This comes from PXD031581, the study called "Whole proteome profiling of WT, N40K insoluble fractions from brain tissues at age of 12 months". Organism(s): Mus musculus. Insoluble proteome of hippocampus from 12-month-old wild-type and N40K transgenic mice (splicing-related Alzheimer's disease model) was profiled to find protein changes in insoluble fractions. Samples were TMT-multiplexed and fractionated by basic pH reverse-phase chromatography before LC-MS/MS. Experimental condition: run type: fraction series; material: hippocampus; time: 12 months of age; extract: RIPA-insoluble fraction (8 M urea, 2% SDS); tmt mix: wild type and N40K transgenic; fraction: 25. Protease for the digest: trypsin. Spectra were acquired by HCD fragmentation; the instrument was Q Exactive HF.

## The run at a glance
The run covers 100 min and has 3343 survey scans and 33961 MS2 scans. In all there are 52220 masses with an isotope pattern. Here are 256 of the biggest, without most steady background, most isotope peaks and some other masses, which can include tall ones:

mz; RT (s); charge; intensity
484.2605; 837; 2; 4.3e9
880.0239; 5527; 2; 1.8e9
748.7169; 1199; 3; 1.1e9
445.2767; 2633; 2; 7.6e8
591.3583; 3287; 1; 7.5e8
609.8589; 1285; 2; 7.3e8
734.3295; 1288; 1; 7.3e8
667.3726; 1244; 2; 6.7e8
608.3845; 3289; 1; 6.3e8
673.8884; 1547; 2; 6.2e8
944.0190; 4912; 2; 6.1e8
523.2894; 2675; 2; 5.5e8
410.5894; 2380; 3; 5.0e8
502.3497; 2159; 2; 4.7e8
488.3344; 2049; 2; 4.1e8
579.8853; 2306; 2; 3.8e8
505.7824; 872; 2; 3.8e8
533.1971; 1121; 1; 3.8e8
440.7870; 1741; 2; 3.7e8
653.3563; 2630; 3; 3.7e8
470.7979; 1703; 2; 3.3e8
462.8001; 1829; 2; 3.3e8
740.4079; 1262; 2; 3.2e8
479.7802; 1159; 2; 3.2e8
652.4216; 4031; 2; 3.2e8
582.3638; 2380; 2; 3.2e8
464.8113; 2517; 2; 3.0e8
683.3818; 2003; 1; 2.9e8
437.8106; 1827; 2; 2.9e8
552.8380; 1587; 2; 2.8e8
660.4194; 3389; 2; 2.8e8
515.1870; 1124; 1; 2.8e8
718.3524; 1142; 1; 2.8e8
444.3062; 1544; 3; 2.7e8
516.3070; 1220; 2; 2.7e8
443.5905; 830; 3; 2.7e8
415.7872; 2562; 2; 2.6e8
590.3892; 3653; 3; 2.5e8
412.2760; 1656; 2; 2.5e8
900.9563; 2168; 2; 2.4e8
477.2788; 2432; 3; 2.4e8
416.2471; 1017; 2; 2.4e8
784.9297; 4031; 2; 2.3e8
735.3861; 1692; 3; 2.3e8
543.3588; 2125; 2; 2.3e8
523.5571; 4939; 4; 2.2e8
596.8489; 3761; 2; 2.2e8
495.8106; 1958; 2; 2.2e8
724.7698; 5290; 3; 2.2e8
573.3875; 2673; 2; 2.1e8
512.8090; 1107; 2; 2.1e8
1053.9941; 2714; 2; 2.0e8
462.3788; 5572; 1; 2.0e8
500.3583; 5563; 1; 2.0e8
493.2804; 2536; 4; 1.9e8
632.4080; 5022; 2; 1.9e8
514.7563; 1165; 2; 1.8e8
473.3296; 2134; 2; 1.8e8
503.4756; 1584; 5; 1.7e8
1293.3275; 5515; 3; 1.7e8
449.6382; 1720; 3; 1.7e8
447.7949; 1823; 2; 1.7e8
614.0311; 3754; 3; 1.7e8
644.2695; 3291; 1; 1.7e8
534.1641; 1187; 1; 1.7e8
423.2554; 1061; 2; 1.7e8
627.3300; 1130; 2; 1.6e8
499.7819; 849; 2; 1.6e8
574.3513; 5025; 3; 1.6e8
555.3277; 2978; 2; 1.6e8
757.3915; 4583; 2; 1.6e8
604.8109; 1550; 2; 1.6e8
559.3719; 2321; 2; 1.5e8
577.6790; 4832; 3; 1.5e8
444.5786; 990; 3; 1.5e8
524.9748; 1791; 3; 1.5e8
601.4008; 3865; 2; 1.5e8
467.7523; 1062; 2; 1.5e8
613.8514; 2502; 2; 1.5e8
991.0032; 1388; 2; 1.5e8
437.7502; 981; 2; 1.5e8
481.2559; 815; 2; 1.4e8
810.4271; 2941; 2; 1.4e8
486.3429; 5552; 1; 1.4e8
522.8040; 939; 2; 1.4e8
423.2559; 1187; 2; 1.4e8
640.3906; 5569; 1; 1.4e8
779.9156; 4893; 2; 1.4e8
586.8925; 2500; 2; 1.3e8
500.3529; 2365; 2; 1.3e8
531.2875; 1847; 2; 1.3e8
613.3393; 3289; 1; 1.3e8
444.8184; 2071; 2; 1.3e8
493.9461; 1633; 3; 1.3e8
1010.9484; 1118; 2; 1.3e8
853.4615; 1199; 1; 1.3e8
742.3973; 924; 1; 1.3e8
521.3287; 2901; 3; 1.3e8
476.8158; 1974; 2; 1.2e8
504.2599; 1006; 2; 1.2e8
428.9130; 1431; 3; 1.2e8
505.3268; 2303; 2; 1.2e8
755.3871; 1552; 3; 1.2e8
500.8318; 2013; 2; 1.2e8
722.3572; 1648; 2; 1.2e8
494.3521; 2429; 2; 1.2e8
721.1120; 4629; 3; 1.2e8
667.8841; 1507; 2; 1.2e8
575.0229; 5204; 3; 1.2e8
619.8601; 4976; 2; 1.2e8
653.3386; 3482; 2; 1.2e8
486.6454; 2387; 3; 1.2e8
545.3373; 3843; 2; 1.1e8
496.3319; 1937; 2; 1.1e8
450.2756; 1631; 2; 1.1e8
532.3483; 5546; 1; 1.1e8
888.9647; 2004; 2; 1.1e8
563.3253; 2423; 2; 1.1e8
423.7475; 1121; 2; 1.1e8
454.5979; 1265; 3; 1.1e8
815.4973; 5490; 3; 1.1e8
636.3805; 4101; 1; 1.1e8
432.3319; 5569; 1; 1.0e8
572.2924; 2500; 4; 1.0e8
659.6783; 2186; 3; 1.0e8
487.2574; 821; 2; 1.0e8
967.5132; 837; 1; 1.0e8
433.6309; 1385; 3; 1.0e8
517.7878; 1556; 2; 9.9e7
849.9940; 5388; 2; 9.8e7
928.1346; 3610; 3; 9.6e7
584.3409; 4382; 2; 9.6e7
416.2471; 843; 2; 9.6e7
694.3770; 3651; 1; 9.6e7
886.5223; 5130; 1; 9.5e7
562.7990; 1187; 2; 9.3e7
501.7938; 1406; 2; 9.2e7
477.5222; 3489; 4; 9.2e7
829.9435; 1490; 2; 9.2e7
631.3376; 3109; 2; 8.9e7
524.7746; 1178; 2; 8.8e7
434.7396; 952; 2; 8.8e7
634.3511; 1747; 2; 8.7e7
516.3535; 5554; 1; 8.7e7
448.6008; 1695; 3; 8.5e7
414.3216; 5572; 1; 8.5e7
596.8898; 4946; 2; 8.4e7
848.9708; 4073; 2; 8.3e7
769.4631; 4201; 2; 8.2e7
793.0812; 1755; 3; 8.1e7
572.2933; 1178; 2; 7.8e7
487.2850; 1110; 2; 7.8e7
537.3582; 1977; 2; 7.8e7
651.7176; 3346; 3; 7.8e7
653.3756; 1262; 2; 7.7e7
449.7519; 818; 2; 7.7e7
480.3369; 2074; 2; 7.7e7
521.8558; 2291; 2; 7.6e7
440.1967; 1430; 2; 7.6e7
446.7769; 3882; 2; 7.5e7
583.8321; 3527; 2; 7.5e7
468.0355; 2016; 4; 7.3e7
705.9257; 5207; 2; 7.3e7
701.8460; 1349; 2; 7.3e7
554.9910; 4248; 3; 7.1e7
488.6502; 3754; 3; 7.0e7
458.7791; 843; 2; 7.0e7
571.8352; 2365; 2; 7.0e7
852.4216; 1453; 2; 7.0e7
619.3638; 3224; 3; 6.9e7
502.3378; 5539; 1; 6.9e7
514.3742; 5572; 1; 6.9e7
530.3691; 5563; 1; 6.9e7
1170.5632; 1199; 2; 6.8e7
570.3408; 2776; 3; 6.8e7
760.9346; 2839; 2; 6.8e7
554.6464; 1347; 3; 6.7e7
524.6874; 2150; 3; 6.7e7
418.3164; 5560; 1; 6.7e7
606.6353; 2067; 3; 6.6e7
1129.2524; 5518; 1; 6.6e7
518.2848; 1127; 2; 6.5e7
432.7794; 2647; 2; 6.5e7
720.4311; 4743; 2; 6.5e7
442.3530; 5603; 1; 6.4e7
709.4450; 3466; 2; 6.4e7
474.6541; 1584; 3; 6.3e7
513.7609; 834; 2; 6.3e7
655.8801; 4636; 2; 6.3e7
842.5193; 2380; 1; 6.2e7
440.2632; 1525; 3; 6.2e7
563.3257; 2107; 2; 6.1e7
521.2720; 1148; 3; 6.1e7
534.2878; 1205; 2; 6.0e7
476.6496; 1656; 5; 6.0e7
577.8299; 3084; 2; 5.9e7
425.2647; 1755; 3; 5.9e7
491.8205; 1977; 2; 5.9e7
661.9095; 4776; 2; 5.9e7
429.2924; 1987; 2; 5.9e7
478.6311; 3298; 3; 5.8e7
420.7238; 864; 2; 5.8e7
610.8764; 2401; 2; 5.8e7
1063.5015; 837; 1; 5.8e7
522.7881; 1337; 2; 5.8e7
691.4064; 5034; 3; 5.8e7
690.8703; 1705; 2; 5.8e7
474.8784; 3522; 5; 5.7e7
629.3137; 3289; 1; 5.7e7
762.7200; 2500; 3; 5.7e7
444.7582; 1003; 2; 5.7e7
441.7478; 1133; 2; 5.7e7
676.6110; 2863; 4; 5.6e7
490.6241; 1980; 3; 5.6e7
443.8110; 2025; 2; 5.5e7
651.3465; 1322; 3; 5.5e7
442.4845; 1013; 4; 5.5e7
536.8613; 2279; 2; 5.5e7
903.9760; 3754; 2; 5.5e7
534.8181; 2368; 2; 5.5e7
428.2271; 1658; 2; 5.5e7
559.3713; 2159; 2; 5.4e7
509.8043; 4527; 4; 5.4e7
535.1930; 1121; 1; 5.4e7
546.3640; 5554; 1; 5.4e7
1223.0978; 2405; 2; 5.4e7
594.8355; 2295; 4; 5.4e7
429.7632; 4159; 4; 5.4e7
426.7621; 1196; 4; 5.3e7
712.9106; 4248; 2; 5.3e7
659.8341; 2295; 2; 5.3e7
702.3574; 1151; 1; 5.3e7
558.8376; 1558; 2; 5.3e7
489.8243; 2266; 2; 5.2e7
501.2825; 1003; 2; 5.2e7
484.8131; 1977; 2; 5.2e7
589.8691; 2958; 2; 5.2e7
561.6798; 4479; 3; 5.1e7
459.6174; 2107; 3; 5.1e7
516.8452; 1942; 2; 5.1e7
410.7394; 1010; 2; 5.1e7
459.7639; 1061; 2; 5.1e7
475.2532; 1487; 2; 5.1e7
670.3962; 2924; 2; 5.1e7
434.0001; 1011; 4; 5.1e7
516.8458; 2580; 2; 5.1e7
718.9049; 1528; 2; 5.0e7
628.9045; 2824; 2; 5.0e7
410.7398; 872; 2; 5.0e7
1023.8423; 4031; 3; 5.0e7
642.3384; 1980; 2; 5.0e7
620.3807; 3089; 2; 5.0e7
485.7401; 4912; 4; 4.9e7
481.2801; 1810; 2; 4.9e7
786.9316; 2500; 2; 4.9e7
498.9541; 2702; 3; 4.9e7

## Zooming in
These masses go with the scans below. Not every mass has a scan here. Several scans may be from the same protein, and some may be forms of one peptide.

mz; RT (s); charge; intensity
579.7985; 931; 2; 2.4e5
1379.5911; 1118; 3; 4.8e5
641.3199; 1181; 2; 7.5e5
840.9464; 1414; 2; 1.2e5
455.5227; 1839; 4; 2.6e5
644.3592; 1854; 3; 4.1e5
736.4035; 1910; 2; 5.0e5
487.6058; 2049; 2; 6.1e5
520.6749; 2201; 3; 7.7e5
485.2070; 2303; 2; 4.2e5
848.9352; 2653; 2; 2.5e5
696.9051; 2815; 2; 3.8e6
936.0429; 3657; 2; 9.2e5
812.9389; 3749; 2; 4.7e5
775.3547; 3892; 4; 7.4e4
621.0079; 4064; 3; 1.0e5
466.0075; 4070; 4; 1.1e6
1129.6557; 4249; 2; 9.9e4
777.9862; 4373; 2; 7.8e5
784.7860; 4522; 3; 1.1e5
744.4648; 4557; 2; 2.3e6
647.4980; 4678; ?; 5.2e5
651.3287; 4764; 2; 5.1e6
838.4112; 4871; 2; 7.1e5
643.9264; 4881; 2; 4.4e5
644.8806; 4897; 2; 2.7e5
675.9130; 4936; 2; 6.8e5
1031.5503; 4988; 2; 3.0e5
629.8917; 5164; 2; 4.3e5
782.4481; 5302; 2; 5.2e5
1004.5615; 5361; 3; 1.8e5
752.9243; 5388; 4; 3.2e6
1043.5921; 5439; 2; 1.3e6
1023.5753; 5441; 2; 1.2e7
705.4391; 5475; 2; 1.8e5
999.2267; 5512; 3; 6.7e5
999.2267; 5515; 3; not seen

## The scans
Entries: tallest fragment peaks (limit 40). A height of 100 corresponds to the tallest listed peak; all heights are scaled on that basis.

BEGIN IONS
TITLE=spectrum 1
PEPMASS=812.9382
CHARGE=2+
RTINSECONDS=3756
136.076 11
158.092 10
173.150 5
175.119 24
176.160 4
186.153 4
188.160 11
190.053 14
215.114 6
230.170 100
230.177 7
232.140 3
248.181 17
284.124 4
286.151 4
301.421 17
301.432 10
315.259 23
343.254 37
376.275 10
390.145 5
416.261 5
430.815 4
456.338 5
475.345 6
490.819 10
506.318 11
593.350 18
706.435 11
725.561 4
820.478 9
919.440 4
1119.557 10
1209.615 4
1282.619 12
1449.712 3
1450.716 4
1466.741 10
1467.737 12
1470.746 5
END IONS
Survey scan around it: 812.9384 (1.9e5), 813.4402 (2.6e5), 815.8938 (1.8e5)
Call: [+229.1629]-LYSLNC[+57.0215]TQLAGR
Certainty: almost certain
Protein: Vacuolar protein sorting 13D (Vps13d, B1ART2)
Matched peaks:
y1 175.119
y2 232.140
y4 416.261
y8 919.440
y10 1119.557
y11 1282.619
b1 343.254
b2 506.318
b3 593.350
b4 706.435
b5 820.478
b8 1209.615
y1-NH3 158.092
y2-NH3 215.114
y3-NH3 286.151
a1 315.259
int C[+57.0215]TQ 390.145
imm Y 136.076
intact tag 230.170

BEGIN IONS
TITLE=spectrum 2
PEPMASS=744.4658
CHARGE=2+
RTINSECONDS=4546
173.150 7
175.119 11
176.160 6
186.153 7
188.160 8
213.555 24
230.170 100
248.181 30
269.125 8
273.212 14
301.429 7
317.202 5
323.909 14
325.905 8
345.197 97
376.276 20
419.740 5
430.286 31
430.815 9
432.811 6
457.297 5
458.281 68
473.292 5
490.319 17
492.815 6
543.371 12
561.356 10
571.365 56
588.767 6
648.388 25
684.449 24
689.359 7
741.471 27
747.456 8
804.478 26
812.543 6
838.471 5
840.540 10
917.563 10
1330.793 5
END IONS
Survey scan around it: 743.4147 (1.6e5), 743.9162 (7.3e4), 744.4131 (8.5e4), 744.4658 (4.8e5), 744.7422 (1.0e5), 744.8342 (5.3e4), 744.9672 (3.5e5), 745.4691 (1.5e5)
Call: [+229.1629]-DILLGVSANK[+229.1629]
Certainty: almost certain
Protein: DLG associated protein 1 (Dlgap1, Q3UVU8)
Matched peaks:
y1 376.276
y2 490.319
y3 561.356
y4 648.388
y5 747.456
y6 804.478
y7 917.563
b1 345.197
b2 458.281
b3 571.365
b4 684.449
b5 741.471
b6 840.540
y2-NH3 473.292
a1 317.202
a2 430.286
a3 543.371
a6 812.543
intact tag 230.170

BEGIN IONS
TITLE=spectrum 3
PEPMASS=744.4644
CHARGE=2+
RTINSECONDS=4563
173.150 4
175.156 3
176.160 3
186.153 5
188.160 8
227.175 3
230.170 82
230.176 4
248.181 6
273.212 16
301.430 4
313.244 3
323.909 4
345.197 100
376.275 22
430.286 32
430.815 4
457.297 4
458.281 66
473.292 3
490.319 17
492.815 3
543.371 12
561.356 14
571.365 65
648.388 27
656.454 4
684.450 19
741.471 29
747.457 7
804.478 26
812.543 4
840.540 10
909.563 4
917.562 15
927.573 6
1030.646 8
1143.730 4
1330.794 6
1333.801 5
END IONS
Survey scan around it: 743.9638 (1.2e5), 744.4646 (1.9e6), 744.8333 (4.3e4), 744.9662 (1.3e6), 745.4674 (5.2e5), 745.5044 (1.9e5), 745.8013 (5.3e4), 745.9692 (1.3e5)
The same precursor as scan 2 and at about the same time. Recurring here: scan 2's b6, y1, y2, y3, y4, y5, y6 and y7.
Call: [+229.1629]-DILLGVSANK[+229.1629]
Certainty: almost certain
Protein: DLG associated protein 1 (Dlgap1, Q3UVU8)
Matched peaks:
y1 376.275
y2 490.319
y3 561.356
y4 648.388
y5 747.457
y6 804.478
y7 917.562
y8 1030.646
y9 1143.730
b1 345.197
b2 458.281
b3 571.365
b4 684.450
b5 741.471
b6 840.540
b7 927.573
y2-NH3 473.292
b7-H2O 909.563
a2 430.286
a3 543.371
a4 656.454
a6 812.543
int IL 227.175
intact tag 230.170

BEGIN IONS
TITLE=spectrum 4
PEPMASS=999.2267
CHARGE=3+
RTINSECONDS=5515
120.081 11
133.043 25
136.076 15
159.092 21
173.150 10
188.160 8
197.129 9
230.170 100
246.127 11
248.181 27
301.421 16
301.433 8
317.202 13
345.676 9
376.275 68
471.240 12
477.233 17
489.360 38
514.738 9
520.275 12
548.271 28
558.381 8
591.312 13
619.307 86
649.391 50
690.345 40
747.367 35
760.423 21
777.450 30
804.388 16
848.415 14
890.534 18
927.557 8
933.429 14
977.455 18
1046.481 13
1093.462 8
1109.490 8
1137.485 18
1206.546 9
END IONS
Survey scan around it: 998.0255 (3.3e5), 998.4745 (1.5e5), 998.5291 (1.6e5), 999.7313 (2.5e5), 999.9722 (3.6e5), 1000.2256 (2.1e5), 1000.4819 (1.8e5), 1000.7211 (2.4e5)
Call: [+229.1629]-NSGMPPGAAAIAVLPVTLDTPM[+15.9949]NRK[+229.1629]
Certainty: about even
Protein: Dihydropteridine reductase (Qdpr, Q8BVI4), if the peptide is right
Matched peaks:
y1 376.275
b4 619.307
y6-CH4SO 927.557
b3-NH3 471.240
a4 591.312
intact tag 230.170

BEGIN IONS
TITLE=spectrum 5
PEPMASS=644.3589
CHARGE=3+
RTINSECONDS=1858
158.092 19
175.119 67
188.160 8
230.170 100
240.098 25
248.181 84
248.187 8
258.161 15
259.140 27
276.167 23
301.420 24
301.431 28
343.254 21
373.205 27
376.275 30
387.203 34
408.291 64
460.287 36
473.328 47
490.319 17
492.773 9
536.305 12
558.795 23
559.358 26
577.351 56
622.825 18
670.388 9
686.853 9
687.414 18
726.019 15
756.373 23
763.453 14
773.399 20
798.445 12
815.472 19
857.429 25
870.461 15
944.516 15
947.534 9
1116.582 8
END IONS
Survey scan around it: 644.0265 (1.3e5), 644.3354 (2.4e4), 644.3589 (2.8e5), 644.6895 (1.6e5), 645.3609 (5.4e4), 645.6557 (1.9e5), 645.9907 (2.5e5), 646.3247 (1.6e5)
Call: [+229.1629]-ERSSQGLEQQVAITR
Certainty: almost certain
Protein: 2-oxoglutarate dehydrogenase-like, mitochondrial (Ogdhl, E9Q7L0)
Matched peaks:
y1 175.119
y2 276.167
y4 460.287
y5 559.358
y6 687.414
y7 815.472
y8 944.516
b2^2 258.161
b8 1116.582
b8^2 558.795
b9^2 622.825
b10^2 686.853
y1-NH3 158.092
y2-NH3 259.140
y6-NH3 670.388
y7-NH3 798.445
b6-NH3 857.429
b14-NH3^2 870.461
intact tag 230.170
Apparently also in the isolation window: [+229.1629]-EREELPPSSVSNK[+229.1629] [z=3] - y1 376.275, y2 490.319, y3 577.351, y5 763.453, b4 773.399, y7 947.534

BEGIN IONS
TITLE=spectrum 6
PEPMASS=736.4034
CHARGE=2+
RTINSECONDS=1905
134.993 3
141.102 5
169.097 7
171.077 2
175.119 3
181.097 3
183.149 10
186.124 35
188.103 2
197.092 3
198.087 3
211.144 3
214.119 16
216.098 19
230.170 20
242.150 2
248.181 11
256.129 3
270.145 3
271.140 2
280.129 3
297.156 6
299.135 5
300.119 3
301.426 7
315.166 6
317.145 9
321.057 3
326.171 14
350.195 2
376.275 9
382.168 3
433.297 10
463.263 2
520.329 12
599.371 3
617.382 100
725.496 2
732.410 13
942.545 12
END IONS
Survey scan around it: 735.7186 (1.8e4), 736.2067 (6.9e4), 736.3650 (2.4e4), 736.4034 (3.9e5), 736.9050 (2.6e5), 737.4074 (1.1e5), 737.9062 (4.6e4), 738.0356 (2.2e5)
Call: NVTNTPIDPSGK[+229.1629]
Certainty: almost certain
Protein: Signal-induced proliferation-associated 1-like protein 1 (Sipa1l1, Q8C0T5)
Matched peaks:
y1 376.275
y2 433.297
y3 520.329
y4 617.382
y5 732.410
y7 942.545
b2 214.119
b3 315.166
y4-H2O 599.371
y7-NH3^2 463.263
b2-NH3 197.092
b3-H2O 297.156
a2 186.124
int PI-CO 183.149
int TN-CO 188.103
int TN-H2O 198.087
int PI 211.144
int TN 216.098
int TNT-H2O 299.135
int DPS 300.119
int TNT 317.145
int PID 326.171
intact tag 230.170

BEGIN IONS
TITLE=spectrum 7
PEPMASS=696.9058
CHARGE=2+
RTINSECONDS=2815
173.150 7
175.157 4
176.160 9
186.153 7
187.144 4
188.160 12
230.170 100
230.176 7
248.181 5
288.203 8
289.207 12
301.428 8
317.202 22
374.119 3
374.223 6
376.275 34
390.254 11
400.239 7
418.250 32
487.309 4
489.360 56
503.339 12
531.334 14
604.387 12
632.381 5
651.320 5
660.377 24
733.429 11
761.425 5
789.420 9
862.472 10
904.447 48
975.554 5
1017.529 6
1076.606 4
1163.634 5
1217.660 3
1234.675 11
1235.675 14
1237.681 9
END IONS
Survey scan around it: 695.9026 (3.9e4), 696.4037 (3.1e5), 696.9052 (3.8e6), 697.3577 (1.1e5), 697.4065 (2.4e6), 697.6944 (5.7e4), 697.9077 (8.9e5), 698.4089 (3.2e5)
Call: [+229.1629]-STIEEDLK[+229.1629]
Certainty: about even
Lower-ranked matches: [+229.1629]-STLEEDLK[+229.1629] - about even
The sequence fits with Ile and with Leu.
Protein: Signal-induced proliferation-associated 1-like protein 1 (Sipa1l1, Q8C0T5) (or a close relative)
Matched peaks (top candidate):
y1 376.275
y2 489.360
y3 604.387
y4 733.429
y5 862.472
y6 975.554
y7 1076.606
b1 317.202
b2 418.250
b3 531.334
b4 660.377
b5 789.420
b6 904.447
b7 1017.529
b2-H2O 400.239
a1 289.207
a2 390.254
a3 503.339
a4 632.381
a5 761.425
int EED 374.119
intact tag 230.170

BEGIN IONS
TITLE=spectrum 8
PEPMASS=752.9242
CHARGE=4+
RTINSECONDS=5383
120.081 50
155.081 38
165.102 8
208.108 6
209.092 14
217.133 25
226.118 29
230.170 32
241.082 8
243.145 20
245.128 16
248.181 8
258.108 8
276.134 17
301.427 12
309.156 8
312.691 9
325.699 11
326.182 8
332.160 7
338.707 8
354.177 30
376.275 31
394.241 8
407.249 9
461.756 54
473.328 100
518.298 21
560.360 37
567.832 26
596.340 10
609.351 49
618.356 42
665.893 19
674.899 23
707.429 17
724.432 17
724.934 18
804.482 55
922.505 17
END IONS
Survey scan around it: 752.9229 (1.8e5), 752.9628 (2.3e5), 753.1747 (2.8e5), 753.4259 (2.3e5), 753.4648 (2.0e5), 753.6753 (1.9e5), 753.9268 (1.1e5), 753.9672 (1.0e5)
Call: [+229.1629]-RHIGNDIVTIVFQEPGAQPFSPK[+229.1629]
Certainty: almost certain
Protein: Signal-induced proliferation-associated 1-like protein 1 (Sipa1l1, Q8C0T5)
Matched peaks:
y1 376.275
y2 473.328
y3 560.360
y4 707.429
y5 804.482
b6 922.505
b6^2 461.756
b7^2 518.298
b8^2 567.832
b9^2 618.356
b10^2 674.899
b11^2 724.432
b4-NH3^2 338.707
b9-H2O^2 609.351
b10-H2O^2 665.893
int PG 155.081
int PF-CO 217.133
int QP 226.118
int PF 245.128
int QE 258.108
int FQ 276.134
int PFS 332.160
int PGAQ 354.177
imm F 120.081
intact tag 230.170
b11^2 isotope 724.934

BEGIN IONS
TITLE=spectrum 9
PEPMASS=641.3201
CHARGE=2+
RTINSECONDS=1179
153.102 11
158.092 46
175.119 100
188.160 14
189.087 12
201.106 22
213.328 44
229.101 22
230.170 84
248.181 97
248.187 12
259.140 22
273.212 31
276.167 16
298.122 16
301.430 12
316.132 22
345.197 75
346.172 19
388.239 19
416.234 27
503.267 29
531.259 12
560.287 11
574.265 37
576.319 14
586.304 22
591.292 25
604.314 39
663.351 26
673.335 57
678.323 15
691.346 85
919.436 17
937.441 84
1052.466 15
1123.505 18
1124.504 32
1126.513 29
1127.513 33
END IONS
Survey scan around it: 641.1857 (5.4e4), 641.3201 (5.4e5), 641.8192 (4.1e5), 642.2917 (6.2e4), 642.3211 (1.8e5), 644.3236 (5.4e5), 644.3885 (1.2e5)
Call: [+229.1629]-DASTSPMSTR
Certainty: almost certain
Protein: Protein hinderin (Kiaa1328, Q6NZK5)
Matched peaks:
y1 175.119
y2 276.167
y5 591.292
y6 678.323
y9 937.441
b1 345.197
b2 416.234
b3 503.267
b4 604.314
b5 691.346
b7 919.436
y1-NH3 158.092
y2-NH3 259.140
y3-NH3 346.172
y5-NH3 574.265
b4-H2O 586.304
b5-H2O 673.335
a2 388.239
a4 576.319
a5 663.351
int ST 189.087
int PM-CO 201.106
int PM 229.101
int SPM-H2O 298.122
int SPM 316.132
intact tag 230.170

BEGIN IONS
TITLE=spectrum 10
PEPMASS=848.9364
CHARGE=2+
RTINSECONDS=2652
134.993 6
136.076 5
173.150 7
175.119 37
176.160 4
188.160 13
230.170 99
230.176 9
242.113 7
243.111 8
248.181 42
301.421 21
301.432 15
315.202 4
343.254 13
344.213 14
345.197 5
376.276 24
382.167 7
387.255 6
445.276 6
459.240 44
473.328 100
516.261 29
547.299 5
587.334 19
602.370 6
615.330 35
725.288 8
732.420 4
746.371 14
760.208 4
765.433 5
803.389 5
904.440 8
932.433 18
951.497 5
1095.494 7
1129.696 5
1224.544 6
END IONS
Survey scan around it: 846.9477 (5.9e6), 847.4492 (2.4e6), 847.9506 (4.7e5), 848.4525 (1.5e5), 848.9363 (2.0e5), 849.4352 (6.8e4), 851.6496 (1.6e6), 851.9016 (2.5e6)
Call: [+229.1629]-NDGVMGEYEPK[+229.1629]
Certainty: almost certain
Protein: Contactin-5 (Cntn5, P68500) (or a close relative)
Matched peaks:
y1 376.276
y2 473.328
y3 602.370
y4 765.433
y6 951.497
b1 344.213
b2 459.240
b3 516.261
b4 615.330
b5 746.371
b6 803.389
b7 932.433
b8 1095.494
b9 1224.544
a4 587.334
a7 904.440
imm Y 136.076
intact tag 230.170

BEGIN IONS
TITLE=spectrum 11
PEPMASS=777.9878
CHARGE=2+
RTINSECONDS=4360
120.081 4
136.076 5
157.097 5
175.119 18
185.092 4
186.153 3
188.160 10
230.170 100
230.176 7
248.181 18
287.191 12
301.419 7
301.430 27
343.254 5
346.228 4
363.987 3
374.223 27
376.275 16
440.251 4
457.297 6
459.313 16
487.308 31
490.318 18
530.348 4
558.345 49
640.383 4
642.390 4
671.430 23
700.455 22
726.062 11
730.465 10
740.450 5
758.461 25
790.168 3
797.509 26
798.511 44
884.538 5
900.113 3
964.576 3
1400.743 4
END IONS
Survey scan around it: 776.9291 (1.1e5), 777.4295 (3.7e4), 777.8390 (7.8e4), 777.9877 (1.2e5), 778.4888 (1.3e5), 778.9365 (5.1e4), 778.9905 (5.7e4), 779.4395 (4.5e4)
Call: [+229.1629]-GSLALSPPLNK[+229.1629]
Certainty: almost certain
Protein: Intraflagellar transport protein 22 homolog (Ift22, Q9DAI2)
Matched peaks:
y1 376.275
y2 490.318
y4 700.455
y5 797.509
y6 884.538
b1 287.191
b2 374.223
b3 487.308
b4 558.345
b5 671.430
b6 758.461
b6-H2O 740.450
a2 346.228
a3 459.313
a4 530.348
a6 730.465
int SP-CO 157.097
int SP 185.092
intact tag 230.170

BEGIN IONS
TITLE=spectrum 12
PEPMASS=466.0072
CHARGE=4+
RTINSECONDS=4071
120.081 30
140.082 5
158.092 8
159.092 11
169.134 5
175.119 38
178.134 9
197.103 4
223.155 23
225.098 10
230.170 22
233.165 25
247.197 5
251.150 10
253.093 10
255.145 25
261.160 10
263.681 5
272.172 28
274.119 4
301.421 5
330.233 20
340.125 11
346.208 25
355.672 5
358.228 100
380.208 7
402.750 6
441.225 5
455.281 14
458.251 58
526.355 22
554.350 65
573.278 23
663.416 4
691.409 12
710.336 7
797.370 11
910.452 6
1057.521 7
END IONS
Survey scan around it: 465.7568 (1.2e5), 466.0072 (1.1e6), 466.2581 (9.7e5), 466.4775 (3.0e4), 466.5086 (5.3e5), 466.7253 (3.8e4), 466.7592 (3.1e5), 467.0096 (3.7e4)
Call: [+229.1629]-QPVHIFLSHDWPR
Certainty: almost certain
Protein: Lariat debranching enzyme (Dbr1, Q923B1)
Matched peaks:
y1 175.119
y2 272.172
y3 458.251
y4 573.278
y5 710.336
y5^2 355.672
y6 797.370
y7 910.452
y8 1057.521
b1 358.228
b2 455.281
b3 554.350
b4 691.409
b4^2 346.208
b5^2 402.750
y1-NH3 158.092
y2-NH3 255.145
y3-NH3 441.225
a1 330.233
a3 526.355
a4 663.416
int SH-CO 197.103
int HI-CO 223.155
int SH 225.098
int IF-CO 233.165
int HI 251.150
int HD 253.093
int IF 261.160
int SHD 340.125
imm F 120.081
imm W 159.092
intact tag 230.170

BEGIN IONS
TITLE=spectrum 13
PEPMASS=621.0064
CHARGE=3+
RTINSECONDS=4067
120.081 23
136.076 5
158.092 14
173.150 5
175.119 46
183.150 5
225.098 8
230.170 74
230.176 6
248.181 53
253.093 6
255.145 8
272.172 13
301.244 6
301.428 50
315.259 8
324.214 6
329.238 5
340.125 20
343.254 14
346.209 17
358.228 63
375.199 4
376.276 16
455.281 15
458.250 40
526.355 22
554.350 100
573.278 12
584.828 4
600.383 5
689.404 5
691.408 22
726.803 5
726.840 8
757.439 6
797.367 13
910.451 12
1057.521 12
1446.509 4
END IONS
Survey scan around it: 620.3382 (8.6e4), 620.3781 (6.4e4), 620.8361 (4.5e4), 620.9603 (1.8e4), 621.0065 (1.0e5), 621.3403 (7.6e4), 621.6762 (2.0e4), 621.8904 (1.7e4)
Same neutral mass as scan 12, at another charge and at about the same time. The peaks in common include scan 12's b4^2, y1, y2, y3, y4, y6, y7 and y8.
Call: [+229.1629]-QPVHIFLSHDWPR
Certainty: almost certain
Protein: Lariat debranching enzyme (Dbr1, Q923B1)
Matched peaks:
y1 175.119
y2 272.172
y3 458.250
y4 573.278
y6 797.367
y7 910.451
y8 1057.521
b1 358.228
b2 455.281
b3 554.350
b4 691.408
b4^2 346.209
y1-NH3 158.092
y2-NH3 255.145
a3 526.355
int SH 225.098
int HD 253.093
int SHD 340.125
imm F 120.081
intact tag 230.170

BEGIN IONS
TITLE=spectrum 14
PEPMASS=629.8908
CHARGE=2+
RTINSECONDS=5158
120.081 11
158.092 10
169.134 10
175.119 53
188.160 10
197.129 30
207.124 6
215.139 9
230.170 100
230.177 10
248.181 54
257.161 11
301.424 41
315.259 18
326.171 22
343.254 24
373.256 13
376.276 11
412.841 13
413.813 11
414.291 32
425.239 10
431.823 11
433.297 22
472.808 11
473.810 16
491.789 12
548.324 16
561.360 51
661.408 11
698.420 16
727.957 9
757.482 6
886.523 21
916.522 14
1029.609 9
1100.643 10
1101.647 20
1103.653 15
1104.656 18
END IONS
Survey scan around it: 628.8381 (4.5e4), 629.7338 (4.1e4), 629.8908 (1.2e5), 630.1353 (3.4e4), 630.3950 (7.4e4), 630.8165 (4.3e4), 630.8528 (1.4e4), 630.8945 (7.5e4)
Call: [+229.1629]-LAFPVEVVR
Certainty: almost certain
Protein: Intraflagellar transport protein 172 homolog (Ift172, Q6VH22)
Matched peaks:
y1 175.119
y3 373.256
y6 698.420
y8 916.522
b1 343.254
b2 414.291
b3 561.360
b5 757.482
b6 886.523
y1-NH3 158.092
y2-NH3 257.161
a1 315.259
int PVE 326.171
int PVEV 425.239
imm F 120.081
intact tag 230.170

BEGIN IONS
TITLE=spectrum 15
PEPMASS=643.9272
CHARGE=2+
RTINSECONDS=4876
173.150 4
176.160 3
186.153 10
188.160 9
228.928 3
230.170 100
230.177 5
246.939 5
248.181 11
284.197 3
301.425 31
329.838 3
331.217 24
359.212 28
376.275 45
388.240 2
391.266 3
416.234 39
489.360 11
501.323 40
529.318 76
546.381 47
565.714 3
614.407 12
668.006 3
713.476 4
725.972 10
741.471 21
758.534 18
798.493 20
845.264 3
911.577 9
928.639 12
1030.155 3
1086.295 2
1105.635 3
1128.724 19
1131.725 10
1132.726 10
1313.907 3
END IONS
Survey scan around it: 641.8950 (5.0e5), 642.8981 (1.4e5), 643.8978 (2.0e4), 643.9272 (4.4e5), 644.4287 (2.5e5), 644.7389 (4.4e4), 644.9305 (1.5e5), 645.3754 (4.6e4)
Call: [+229.1629]-EGLLVGLK[+229.1629]
Certainty: almost certain
Protein: Intraflagellar transport protein 122 homolog (Ift122, Q6NWV3)
Matched peaks:
y1 376.275
y2 489.360
y3 546.381
y5 758.534
y7 928.639
b1 359.212
b2 416.234
b3 529.318
b5 741.471
b6 798.493
b7 911.577
a1 331.217
a2 388.240
a3 501.323
a5 713.476
int GLL 284.197
intact tag 230.170

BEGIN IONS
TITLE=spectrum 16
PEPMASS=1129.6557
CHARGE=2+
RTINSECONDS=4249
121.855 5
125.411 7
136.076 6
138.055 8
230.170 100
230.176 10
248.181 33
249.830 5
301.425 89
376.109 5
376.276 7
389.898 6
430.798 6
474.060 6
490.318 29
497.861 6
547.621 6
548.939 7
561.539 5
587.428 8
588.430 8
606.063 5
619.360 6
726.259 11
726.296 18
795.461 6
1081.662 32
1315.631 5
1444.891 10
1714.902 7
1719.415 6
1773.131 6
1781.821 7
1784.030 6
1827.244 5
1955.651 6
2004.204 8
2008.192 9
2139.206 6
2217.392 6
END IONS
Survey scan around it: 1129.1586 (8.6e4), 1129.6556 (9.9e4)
Call: no peptide assigned

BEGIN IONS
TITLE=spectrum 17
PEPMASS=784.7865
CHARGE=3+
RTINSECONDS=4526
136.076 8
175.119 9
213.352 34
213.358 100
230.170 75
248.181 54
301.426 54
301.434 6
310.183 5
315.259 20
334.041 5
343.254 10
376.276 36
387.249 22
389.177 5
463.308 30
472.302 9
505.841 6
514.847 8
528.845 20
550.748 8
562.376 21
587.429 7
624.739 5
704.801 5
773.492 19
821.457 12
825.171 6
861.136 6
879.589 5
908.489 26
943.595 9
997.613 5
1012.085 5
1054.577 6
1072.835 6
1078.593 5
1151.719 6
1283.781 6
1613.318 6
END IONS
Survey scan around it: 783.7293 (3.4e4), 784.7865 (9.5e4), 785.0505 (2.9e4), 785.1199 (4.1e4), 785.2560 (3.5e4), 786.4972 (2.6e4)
Call: [+229.1629]-K[+229.1629]ADIGIAM[+15.9949]GISGSDVSK[+229.1629]
Certainty: almost certain
Protein: Sodium/potassium-transporting ATPase subunit alpha-2 (Atp1a2, Q6PIE5)
Matched peaks:
y1 376.276
y2 463.308
y3 562.376
y6 821.457
y7 908.489
y9 1078.593
b1 587.429
b3 773.492
b3^2 387.249
b5 943.595
b5^2 472.302
b6^2 528.845
intact tag 230.170

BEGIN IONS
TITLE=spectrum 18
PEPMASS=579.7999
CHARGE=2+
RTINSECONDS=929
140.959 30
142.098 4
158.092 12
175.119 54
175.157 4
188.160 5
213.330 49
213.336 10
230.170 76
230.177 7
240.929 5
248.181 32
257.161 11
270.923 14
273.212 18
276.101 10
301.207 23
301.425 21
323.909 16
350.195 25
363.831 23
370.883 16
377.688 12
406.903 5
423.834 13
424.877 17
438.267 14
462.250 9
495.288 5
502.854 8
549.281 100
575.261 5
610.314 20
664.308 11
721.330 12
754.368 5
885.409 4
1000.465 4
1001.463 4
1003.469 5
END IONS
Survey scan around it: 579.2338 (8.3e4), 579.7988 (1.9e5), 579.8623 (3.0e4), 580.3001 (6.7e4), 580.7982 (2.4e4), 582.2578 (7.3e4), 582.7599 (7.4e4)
Call: [+229.1629]-AHGN[+0.9840]SGMVR
Certainty: almost certain
Protein: Large ribosomal subunit protein eL33 (Rpl35a, O55142)
Matched peaks:
y1 175.119
y4 462.250
y5 549.281
y6 664.308
y7 721.330
b1 301.207
b2 438.267
b3 495.288
b4 610.314
b6 754.368
b6^2 377.688
b7 885.409
y1-NH3 158.092
y2-NH3 257.161
a1 273.212
int SGM 276.101
intact tag 230.170

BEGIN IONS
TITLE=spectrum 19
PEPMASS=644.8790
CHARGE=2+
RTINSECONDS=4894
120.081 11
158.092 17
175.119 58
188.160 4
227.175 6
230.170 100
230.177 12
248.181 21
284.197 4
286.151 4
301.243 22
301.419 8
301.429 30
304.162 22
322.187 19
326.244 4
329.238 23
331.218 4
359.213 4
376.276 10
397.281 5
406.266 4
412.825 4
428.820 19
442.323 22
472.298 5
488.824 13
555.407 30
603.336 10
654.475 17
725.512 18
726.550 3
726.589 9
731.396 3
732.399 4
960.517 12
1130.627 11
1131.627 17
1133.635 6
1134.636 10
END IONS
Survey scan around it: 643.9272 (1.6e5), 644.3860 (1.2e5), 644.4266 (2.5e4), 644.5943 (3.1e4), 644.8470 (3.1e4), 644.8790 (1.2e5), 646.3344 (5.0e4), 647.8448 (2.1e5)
Call: [+229.1629]-VLLVAMEER
Certainty: almost certain
Protein: Aldehyde dehydrogenase family 3 member B1 (Aldh3b1, Q80VQ0)
Matched peaks:
y1 175.119
y2 304.162
y8 960.517
b1 329.238
b2 442.323
b3 555.407
b4 654.475
b5 725.512
y1-NH3 158.092
y2-H2O 286.151
a1 301.243
int LL 227.175
int LVA 284.197
int LLV 326.244
int LLVA 397.281
intact tag 230.170

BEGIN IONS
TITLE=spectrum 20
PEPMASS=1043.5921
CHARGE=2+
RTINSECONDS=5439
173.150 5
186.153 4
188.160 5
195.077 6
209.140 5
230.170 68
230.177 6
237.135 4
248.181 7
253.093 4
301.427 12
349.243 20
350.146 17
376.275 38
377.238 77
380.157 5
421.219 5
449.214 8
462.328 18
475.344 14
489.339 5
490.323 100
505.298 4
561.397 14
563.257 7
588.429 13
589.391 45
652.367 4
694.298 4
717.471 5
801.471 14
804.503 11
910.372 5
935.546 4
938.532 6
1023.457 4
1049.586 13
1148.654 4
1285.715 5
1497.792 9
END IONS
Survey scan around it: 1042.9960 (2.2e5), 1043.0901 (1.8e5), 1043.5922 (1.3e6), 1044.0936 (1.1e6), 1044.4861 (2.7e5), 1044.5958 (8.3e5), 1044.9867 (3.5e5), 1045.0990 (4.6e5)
Call: [+229.1629]-FLVPDHVNMSELVK[+229.1629]
Certainty: almost certain
Protein: Microtubule-associated protein 1 light chain 3 alpha (Map1lc3a, Q91VR7)
Matched peaks:
y1 376.275
y2 475.344
y3 588.429
y4 717.471
y5 804.503
y6 935.546
y7 1049.586
y8 1148.654
y9 1285.715
y11 1497.792
b1 377.238
b2 490.323
b3 589.391
b5 801.471
b6 938.532
a1 349.243
a2 462.328
a3 561.397
int HV-CO 209.140
int HV 237.135
int DH 253.093
int PDH 350.146
int VPDH 449.214
int PDHVN 563.257
int PDHVNM 694.298
intact tag 230.170

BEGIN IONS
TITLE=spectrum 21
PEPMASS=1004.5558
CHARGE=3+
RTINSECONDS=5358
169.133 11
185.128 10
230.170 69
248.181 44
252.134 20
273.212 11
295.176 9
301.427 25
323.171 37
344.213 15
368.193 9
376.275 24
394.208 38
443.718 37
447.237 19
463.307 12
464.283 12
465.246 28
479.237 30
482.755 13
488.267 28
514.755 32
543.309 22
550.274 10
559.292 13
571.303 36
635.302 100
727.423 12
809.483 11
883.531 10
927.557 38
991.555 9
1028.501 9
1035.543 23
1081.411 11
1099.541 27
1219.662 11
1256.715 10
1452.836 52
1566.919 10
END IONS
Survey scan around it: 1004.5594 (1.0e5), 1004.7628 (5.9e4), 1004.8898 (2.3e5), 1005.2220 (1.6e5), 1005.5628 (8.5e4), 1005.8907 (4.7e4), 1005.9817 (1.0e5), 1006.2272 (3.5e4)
Call: [+229.1629]-NSGM[+15.9949]PPGAAAIAVLPVTLDTPM[+15.9949]NRK[+229.1629]
Certainty: highly likely
Protein: Dihydropteridine reductase (Qdpr, Q8BVI4)
Matched peaks:
y1 376.275
y6 991.555
y8 1219.662
b1 344.213
b3 488.267
b4 635.302
b9 1028.501
b10 1099.541
y6-CH4SO 927.557
y9-CH4SO 1256.715
y11-CH4SO 1452.836
b4-CH4SO 571.303
b10-CH4SO 1035.543
int PPG 252.134
int PPGA 323.171
int PGAAA 368.193
int PPGAA 394.208
int PPGAAA 465.246
intact tag 230.170

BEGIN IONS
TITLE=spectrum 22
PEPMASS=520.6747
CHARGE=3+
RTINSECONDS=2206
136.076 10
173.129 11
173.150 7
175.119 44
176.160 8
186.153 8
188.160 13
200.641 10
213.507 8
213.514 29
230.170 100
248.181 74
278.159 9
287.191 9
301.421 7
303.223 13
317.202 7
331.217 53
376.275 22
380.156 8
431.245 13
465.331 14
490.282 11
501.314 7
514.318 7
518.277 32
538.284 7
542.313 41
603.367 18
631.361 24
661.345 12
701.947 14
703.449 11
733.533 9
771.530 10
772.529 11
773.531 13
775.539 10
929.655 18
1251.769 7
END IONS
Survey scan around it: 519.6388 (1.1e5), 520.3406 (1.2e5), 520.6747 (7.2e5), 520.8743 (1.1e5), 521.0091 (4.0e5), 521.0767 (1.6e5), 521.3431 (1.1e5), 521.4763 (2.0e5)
Call: [+229.1629]-SNSLPVK[+229.1629]K[+229.1629]
Certainty: almost certain
Protein: Calmin (Clmn, Q8C5W0)
Matched peaks:
y1 376.275
y2 733.533
y4 929.655
y4^2 465.331
b1 317.202
b2 431.245
b3 518.277
b4 631.361
a3 490.282
a4 603.367
intact tag 230.170

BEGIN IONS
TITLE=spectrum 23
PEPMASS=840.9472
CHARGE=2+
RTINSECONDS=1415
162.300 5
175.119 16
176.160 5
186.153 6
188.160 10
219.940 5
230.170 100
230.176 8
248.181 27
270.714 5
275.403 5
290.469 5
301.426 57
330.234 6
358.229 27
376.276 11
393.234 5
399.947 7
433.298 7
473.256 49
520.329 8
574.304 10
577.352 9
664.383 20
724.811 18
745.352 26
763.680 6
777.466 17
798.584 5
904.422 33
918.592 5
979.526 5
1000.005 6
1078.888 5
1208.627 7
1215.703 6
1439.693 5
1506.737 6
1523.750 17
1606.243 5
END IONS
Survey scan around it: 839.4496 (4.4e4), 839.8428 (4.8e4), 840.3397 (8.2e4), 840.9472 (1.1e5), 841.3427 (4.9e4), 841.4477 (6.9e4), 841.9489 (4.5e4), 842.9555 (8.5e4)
Call: [+229.1629]-QN[+0.9840]TQSDISGSGK[+229.1629]
Certainty: almost certain
Protein: Signal-induced proliferation-associated 1-like protein 1 (Sipa1l1, Q8C0T5)
Matched peaks:
y1 376.276
y2 433.298
y3 520.329
y4 577.352
y5 664.383
y6 777.466
y8 979.526
y10 1208.627
b1 358.229
b2 473.256
b3 574.304
b6 904.422
a1 330.234
intact tag 230.170

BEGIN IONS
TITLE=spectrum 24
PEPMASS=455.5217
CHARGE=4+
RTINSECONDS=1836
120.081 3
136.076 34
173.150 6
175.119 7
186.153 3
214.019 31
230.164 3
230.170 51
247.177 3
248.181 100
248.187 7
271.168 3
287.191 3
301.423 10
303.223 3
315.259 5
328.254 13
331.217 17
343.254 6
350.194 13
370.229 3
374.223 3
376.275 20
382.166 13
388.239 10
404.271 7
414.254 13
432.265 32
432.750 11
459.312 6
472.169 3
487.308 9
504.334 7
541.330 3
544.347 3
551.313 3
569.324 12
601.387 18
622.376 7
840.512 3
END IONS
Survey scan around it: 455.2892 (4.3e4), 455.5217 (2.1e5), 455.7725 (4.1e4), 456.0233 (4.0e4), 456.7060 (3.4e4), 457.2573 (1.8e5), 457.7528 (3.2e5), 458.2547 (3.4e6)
Call: unidentified

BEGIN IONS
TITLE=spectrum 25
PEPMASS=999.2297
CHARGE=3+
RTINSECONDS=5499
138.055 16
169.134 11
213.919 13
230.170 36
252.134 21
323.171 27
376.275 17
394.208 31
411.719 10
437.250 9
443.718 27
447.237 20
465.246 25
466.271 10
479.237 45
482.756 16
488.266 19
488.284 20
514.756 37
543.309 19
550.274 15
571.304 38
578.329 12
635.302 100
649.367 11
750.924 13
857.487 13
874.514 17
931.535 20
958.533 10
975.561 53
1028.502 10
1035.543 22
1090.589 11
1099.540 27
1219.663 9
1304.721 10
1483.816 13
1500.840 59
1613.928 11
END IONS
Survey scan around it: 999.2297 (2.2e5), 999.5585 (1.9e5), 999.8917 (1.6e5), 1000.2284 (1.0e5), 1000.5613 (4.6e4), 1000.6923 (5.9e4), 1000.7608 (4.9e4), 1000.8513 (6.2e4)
Relative to scan 21, the neutral mass is about 15.98 Da lighter. Shared peaks include scan 21's b3, b4, b9, b10 and y1. Moved by the same mass: scan 21's y6 to 975.561.
Call: [+229.1629]-NSGM[+15.9949]PPGAAAIAVLPVTLDTPMNRK[+229.1629]
Certainty: highly likely
Protein: Dihydropteridine reductase (Qdpr, Q8BVI4)
Matched peaks:
y1 376.275
y5 874.514
y6 975.561
y6^2 488.284
y7 1090.589
y9 1304.721
y11 1500.840
y11^2 750.924
y12 1613.928
b3 488.266
b4 635.302
b9 1028.502
b10 1099.540
y5-NH3 857.487
y6-NH3 958.533
y11-NH3 1483.816
b4-CH4SO 571.304
b10-CH4SO 1035.543
b12-CH4SO 1219.663
int PPG 252.134
int PPGA 323.171
int PPGAA 394.208
int PPGAAA 465.246
intact tag 230.170

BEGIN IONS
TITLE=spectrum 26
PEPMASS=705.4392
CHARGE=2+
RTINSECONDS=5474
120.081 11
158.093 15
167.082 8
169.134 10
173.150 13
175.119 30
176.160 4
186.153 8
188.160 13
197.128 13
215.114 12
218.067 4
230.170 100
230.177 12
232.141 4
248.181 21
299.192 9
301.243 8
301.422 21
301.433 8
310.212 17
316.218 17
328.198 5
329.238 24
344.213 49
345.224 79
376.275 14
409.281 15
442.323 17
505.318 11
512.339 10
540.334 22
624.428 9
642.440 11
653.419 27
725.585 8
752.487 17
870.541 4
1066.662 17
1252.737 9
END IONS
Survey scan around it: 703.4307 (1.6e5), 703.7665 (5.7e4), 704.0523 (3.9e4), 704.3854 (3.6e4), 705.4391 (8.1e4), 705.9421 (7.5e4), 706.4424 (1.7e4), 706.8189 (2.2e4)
Call: [+229.1629]-NPVLVVVDLGR
Certainty: almost certain
Protein: Vacuolar protein sorting 13D (Vps13d, B1ART2)
Matched peaks:
y1 175.119
y2 232.141
y3 345.224
y8 870.541
y10 1066.662
b1 344.213
b3 540.334
b4 653.419
b5 752.487
y1-NH3 158.093
y2-NH3 215.114
y3-NH3 328.198
a1 316.218
a3 512.339
int PV-CO 169.134
int PV 197.128
int PVL 310.212
int PVLV 409.281
intact tag 230.170

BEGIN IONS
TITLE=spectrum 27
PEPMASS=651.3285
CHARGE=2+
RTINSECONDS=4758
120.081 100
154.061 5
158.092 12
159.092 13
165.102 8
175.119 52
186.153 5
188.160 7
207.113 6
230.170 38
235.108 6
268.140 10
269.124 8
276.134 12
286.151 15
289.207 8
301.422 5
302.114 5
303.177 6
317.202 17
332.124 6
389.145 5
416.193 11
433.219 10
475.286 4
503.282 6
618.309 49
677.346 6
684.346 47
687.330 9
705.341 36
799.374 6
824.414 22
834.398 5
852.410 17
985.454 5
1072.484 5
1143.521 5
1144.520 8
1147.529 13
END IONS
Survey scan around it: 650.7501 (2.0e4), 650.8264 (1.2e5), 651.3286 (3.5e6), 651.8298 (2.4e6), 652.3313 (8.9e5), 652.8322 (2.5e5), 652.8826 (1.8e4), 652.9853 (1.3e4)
Call: [+229.1629]-SWDSFFQR
Certainty: almost certain
Protein: 2-oxoglutarate dehydrogenase-like, mitochondrial (Ogdhl, E9Q7L0)
Matched peaks:
y1 175.119
y2 303.177
y5 684.346
y6 799.374
y7 985.454
b1 317.202
b2 503.282
b3 618.309
b4 705.341
b5 852.410
y1-NH3 158.092
y2-NH3 286.151
y3-NH3 433.219
b4-H2O 687.330
b5-H2O 834.398
a1 289.207
a2 475.286
a4 677.346
a5 824.414
int SF-CO 207.113
int SF 235.108
int FQ 276.134
int WD 302.114
int WDS 389.145
imm F 120.081
imm W 159.092
intact tag 230.170

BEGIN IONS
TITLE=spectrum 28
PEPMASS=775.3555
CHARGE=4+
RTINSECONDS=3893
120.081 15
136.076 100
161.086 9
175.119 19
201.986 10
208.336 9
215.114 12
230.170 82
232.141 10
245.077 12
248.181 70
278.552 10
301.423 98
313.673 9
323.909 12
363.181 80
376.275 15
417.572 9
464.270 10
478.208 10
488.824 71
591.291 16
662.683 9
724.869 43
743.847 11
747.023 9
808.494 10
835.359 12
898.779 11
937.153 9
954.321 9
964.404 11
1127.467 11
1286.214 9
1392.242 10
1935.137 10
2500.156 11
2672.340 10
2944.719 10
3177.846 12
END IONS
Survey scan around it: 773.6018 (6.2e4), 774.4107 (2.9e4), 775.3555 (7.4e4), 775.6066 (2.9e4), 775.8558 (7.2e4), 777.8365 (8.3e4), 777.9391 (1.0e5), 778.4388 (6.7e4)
Call: [+229.1629]-FSHSSNNPRDDIATEAYEDELDMGR
Certainty: highly likely
Protein: Metabotropic glycine receptor (Gpr158, Q8C419)
Matched peaks:
y1 175.119
y2 232.141
y3 363.181
y4 478.208
y5 591.291
y7 835.359
y8 964.404
y9 1127.467
b2 464.270
b11^2 743.847
y2-NH3 215.114
imm F 120.081
imm Y 136.076
intact tag 230.170

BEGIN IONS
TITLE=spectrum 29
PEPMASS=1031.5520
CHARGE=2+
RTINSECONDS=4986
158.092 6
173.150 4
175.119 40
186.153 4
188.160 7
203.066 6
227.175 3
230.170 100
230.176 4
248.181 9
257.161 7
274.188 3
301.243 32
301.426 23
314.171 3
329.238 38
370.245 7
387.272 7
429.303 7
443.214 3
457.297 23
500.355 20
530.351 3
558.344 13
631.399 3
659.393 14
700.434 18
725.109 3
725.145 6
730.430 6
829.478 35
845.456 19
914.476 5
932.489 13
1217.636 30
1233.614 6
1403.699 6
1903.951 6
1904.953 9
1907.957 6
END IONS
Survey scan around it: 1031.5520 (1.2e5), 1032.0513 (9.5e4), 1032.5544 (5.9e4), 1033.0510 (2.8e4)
Call: [+229.1629]-VQTTADSVSDEAELLVR
Certainty: almost certain
Protein: Contactin-5 (Cntn5, P68500)
Matched peaks:
y1 175.119
y2 274.188
y3 387.272
y4 500.355
y6 700.434
y7 829.478
y11 1217.636
y13 1403.699
b1 329.238
b2 457.297
b3 558.344
b4 659.393
b5 730.430
b6 845.456
b7 932.489
b10 1233.614
y1-NH3 158.092
y2-NH3 257.161
y3-NH3 370.245
b7-H2O 914.476
a1 301.243
a2 429.303
a3 530.351
a4 631.399
int DS 203.066
int LL 227.175
int AEL 314.171
int EAEL 443.214
intact tag 230.170

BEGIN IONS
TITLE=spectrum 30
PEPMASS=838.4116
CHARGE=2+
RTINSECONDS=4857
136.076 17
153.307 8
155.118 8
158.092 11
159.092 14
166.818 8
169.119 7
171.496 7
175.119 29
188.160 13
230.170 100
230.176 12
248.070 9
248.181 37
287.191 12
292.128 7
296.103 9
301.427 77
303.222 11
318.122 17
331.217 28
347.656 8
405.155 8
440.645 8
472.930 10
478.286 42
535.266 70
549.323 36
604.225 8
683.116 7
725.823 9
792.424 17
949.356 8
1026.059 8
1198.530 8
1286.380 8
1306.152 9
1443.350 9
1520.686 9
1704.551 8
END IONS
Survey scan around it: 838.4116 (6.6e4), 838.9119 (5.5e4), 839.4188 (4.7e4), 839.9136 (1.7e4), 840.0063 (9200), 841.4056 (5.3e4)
Call: [+229.1629]-TFAWGYADLSC[+57.0215]R
Certainty: almost certain
Protein: WD repeat and FYVE domain-containing protein 3 (Wdfy3, Q6VNB8)
Matched peaks:
y1 175.119
y4 535.266
y10 1198.530
b1 331.217
b2 478.286
b3 549.323
b5 792.424
y1-NH3 158.092
y2-NH3 318.122
y3-NH3 405.155
a1 303.222
int SC[+57.0215] 248.070
int GYA 292.128
imm Y 136.076
imm W 159.092
intact tag 230.170

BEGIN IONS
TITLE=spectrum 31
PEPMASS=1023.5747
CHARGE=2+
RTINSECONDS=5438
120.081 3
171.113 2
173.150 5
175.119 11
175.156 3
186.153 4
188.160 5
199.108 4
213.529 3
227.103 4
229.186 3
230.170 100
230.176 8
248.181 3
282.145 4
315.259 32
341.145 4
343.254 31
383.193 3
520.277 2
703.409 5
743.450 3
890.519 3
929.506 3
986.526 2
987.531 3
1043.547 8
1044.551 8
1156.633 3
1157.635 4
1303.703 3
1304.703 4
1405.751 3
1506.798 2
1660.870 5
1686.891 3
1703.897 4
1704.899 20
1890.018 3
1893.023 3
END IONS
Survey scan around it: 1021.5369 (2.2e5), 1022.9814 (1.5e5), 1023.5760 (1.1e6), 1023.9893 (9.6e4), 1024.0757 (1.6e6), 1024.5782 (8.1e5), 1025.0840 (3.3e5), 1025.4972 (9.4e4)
Call: [+229.1629]-LPTTTFIGGPENTLSLR
Certainty: almost certain
Protein: 2-oxoglutarate dehydrogenase-like, mitochondrial (Ogdhl, E9Q7L0)
Matched peaks:
y1 175.119
y6 703.409
y8 929.506
y9 986.526
y10 1043.547
y11 1156.633
y12 1303.703
y16 1703.897
b1 343.254
b5 743.450
b6 890.519
a1 315.259
int PEN 341.145
imm F 120.081
intact tag 230.170
y9 isotope 987.531
y10 isotope 1044.551
y11 isotope 1157.635
y12 isotope 1304.703

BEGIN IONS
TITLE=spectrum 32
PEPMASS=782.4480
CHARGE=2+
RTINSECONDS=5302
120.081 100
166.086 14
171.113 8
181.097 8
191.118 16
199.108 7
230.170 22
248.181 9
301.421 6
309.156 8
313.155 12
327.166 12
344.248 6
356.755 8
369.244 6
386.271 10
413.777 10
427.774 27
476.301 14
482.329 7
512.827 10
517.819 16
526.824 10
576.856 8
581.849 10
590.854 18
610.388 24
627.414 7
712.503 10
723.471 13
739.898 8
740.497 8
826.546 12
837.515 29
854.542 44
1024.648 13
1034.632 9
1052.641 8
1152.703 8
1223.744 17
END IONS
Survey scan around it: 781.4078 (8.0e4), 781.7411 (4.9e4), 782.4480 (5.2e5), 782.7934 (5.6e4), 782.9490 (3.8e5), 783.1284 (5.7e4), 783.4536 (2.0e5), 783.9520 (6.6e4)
Call: [+229.1629]-RLQLNPTQAFF
Certainty: almost certain
Protein: Microtubule-associated protein 1 light chain 3 alpha (Map1lc3a, Q91VR7)
Matched peaks:
y1 166.086
y2 313.155
b1 386.271
b3 627.414
b4 740.497
b5 854.542
b5^2 427.774
b6^2 476.301
b7 1052.641
b7^2 526.824
b8^2 590.854
b2-NH3 482.329
b3-NH3 610.388
b4-NH3 723.471
b5-NH3 837.515
b7-H2O 1034.632
b7-H2O^2 517.819
b8-H2O^2 581.849
a4 712.503
a5 826.546
a7 1024.648
int PT-CO 171.113
int PT-H2O 181.097
int PT 199.108
int PTQ-H2O 309.156
int PTQ 327.166
imm F 120.081
intact tag 230.170

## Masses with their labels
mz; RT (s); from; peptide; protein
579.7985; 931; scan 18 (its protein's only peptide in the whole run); [+229.1629]-AHGN[+0.9840]SGMVR; Rpl35a (rests on one peptide)
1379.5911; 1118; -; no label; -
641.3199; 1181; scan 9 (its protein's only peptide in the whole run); [+229.1629]-DASTSPMSTR; Kiaa1328 (rests on one peptide)
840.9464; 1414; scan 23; [+229.1629]-QN[+0.9840]TQSDISGSGK[+229.1629]; Sipa1l1
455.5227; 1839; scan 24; no label; -
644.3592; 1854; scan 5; [+229.1629]-ERSSQGLEQQVAITR; Ogdhl
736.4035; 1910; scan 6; NVTNTPIDPSGK[+229.1629]; Sipa1l1
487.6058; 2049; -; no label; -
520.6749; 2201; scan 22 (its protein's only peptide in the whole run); [+229.1629]-SNSLPVK[+229.1629]K[+229.1629]; Clmn (rests on one peptide)
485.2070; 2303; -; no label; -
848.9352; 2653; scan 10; [+229.1629]-NDGVMGEYEPK[+229.1629]; Cntn5 (or a close relative)
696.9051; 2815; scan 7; [+229.1629]-STIEEDLK[+229.1629] (I or L uncertain); Sipa1l1 (or a close relative)
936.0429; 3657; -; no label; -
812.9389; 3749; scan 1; [+229.1629]-LYSLNC[+57.0215]TQLAGR; Vps13d
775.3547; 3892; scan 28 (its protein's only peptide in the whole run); [+229.1629]-FSHSSNNPRDDIATEAYEDELDMGR; Gpr158 (rests on one peptide)
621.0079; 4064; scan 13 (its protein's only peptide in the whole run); [+229.1629]-QPVHIFLSHDWPR; Dbr1 (rests on one peptide)
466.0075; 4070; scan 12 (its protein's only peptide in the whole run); [+229.1629]-QPVHIFLSHDWPR; Dbr1 (rests on one peptide)
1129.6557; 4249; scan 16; no label; -
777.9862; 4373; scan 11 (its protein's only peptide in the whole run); [+229.1629]-GSLALSPPLNK[+229.1629]; Ift22 (rests on one peptide)
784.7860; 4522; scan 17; [+229.1629]-K[+229.1629]ADIGIAM[+15.9949]GISGSDVSK[+229.1629]; Atp1a2
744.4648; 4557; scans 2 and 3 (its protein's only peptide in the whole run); [+229.1629]-DILLGVSANK[+229.1629]; Dlgap1 (rests on one peptide)
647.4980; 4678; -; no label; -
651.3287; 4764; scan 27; [+229.1629]-SWDSFFQR; Ogdhl
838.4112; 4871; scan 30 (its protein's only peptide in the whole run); [+229.1629]-TFAWGYADLSC[+57.0215]R; Wdfy3 (rests on one peptide)
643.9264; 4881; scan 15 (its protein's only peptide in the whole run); [+229.1629]-EGLLVGLK[+229.1629]; Ift122 (rests on one peptide)
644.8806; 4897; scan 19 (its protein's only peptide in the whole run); [+229.1629]-VLLVAMEER; Aldh3b1 (rests on one peptide)
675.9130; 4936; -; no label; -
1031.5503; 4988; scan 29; [+229.1629]-VQTTADSVSDEAELLVR; Cntn5
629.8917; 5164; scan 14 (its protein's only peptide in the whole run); [+229.1629]-LAFPVEVVR; Ift172 (rests on one peptide)
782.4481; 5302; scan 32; [+229.1629]-RLQLNPTQAFF; Map1lc3a
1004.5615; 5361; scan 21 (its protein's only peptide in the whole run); [+229.1629]-NSGM[+15.9949]PPGAAAIAVLPVTLDTPM[+15.9949]NRK[+229.1629]; Qdpr (rests on one peptide)
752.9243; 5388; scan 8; [+229.1629]-RHIGNDIVTIVFQEPGAQPFSPK[+229.1629]; Sipa1l1
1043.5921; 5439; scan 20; [+229.1629]-FLVPDHVNMSELVK[+229.1629]; Map1lc3a
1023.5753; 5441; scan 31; [+229.1629]-LPTTTFIGGPENTLSLR; Ogdhl
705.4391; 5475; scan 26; [+229.1629]-NPVLVVVDLGR; Vps13d
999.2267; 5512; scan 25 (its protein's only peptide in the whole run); [+229.1629]-NSGM[+15.9949]PPGAAAIAVLPVTLDTPMNRK[+229.1629]; Qdpr (rests on one peptide)
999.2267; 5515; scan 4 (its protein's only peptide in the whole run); [+229.1629]-NSGMPPGAAAIAVLPVTLDTPM[+15.9949]NRK[+229.1629] (uncertain); Qdpr, if the peptide is right (rests on one peptide)

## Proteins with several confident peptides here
- Scans 1 and 26: 2 peptides of Vacuolar protein sorting 13D (Vps13d, B1ART2). These scans cover residues 729-739 and 1432-1443 of its 4390 residues.
- Scans 5, 27 and 31: 3 peptides of 2-oxoglutarate dehydrogenase-like, mitochondrial (Ogdhl, E9Q7L0). These scans cover residues 69-76, 194-210 and 920-934 of its 1029 residues.
- Scans 6, 7, 8 and 23: 4 peptides of Signal-induced proliferation-associated 1-like protein 1 (Sipa1l1, Q8C0T5). These scans cover residues 704-726, 820-831, 1188-1199 and 1514-1521 of its 1782 residues. 1 of the peptides could also come from a close relative.
- Scans 10 and 29: 2 peptides of Contactin-5 (Cntn5, P68500). These scans cover residues 290-300 and 651-667 of its 1098 residues. 1 of the peptides could also come from a close relative.
- Scans 20 and 32: 2 peptides of Microtubule-associated protein 1 light chain 3 alpha (Map1lc3a, Q91VR7). These scans cover residues 52-65 and 70-80 of its 121 residues.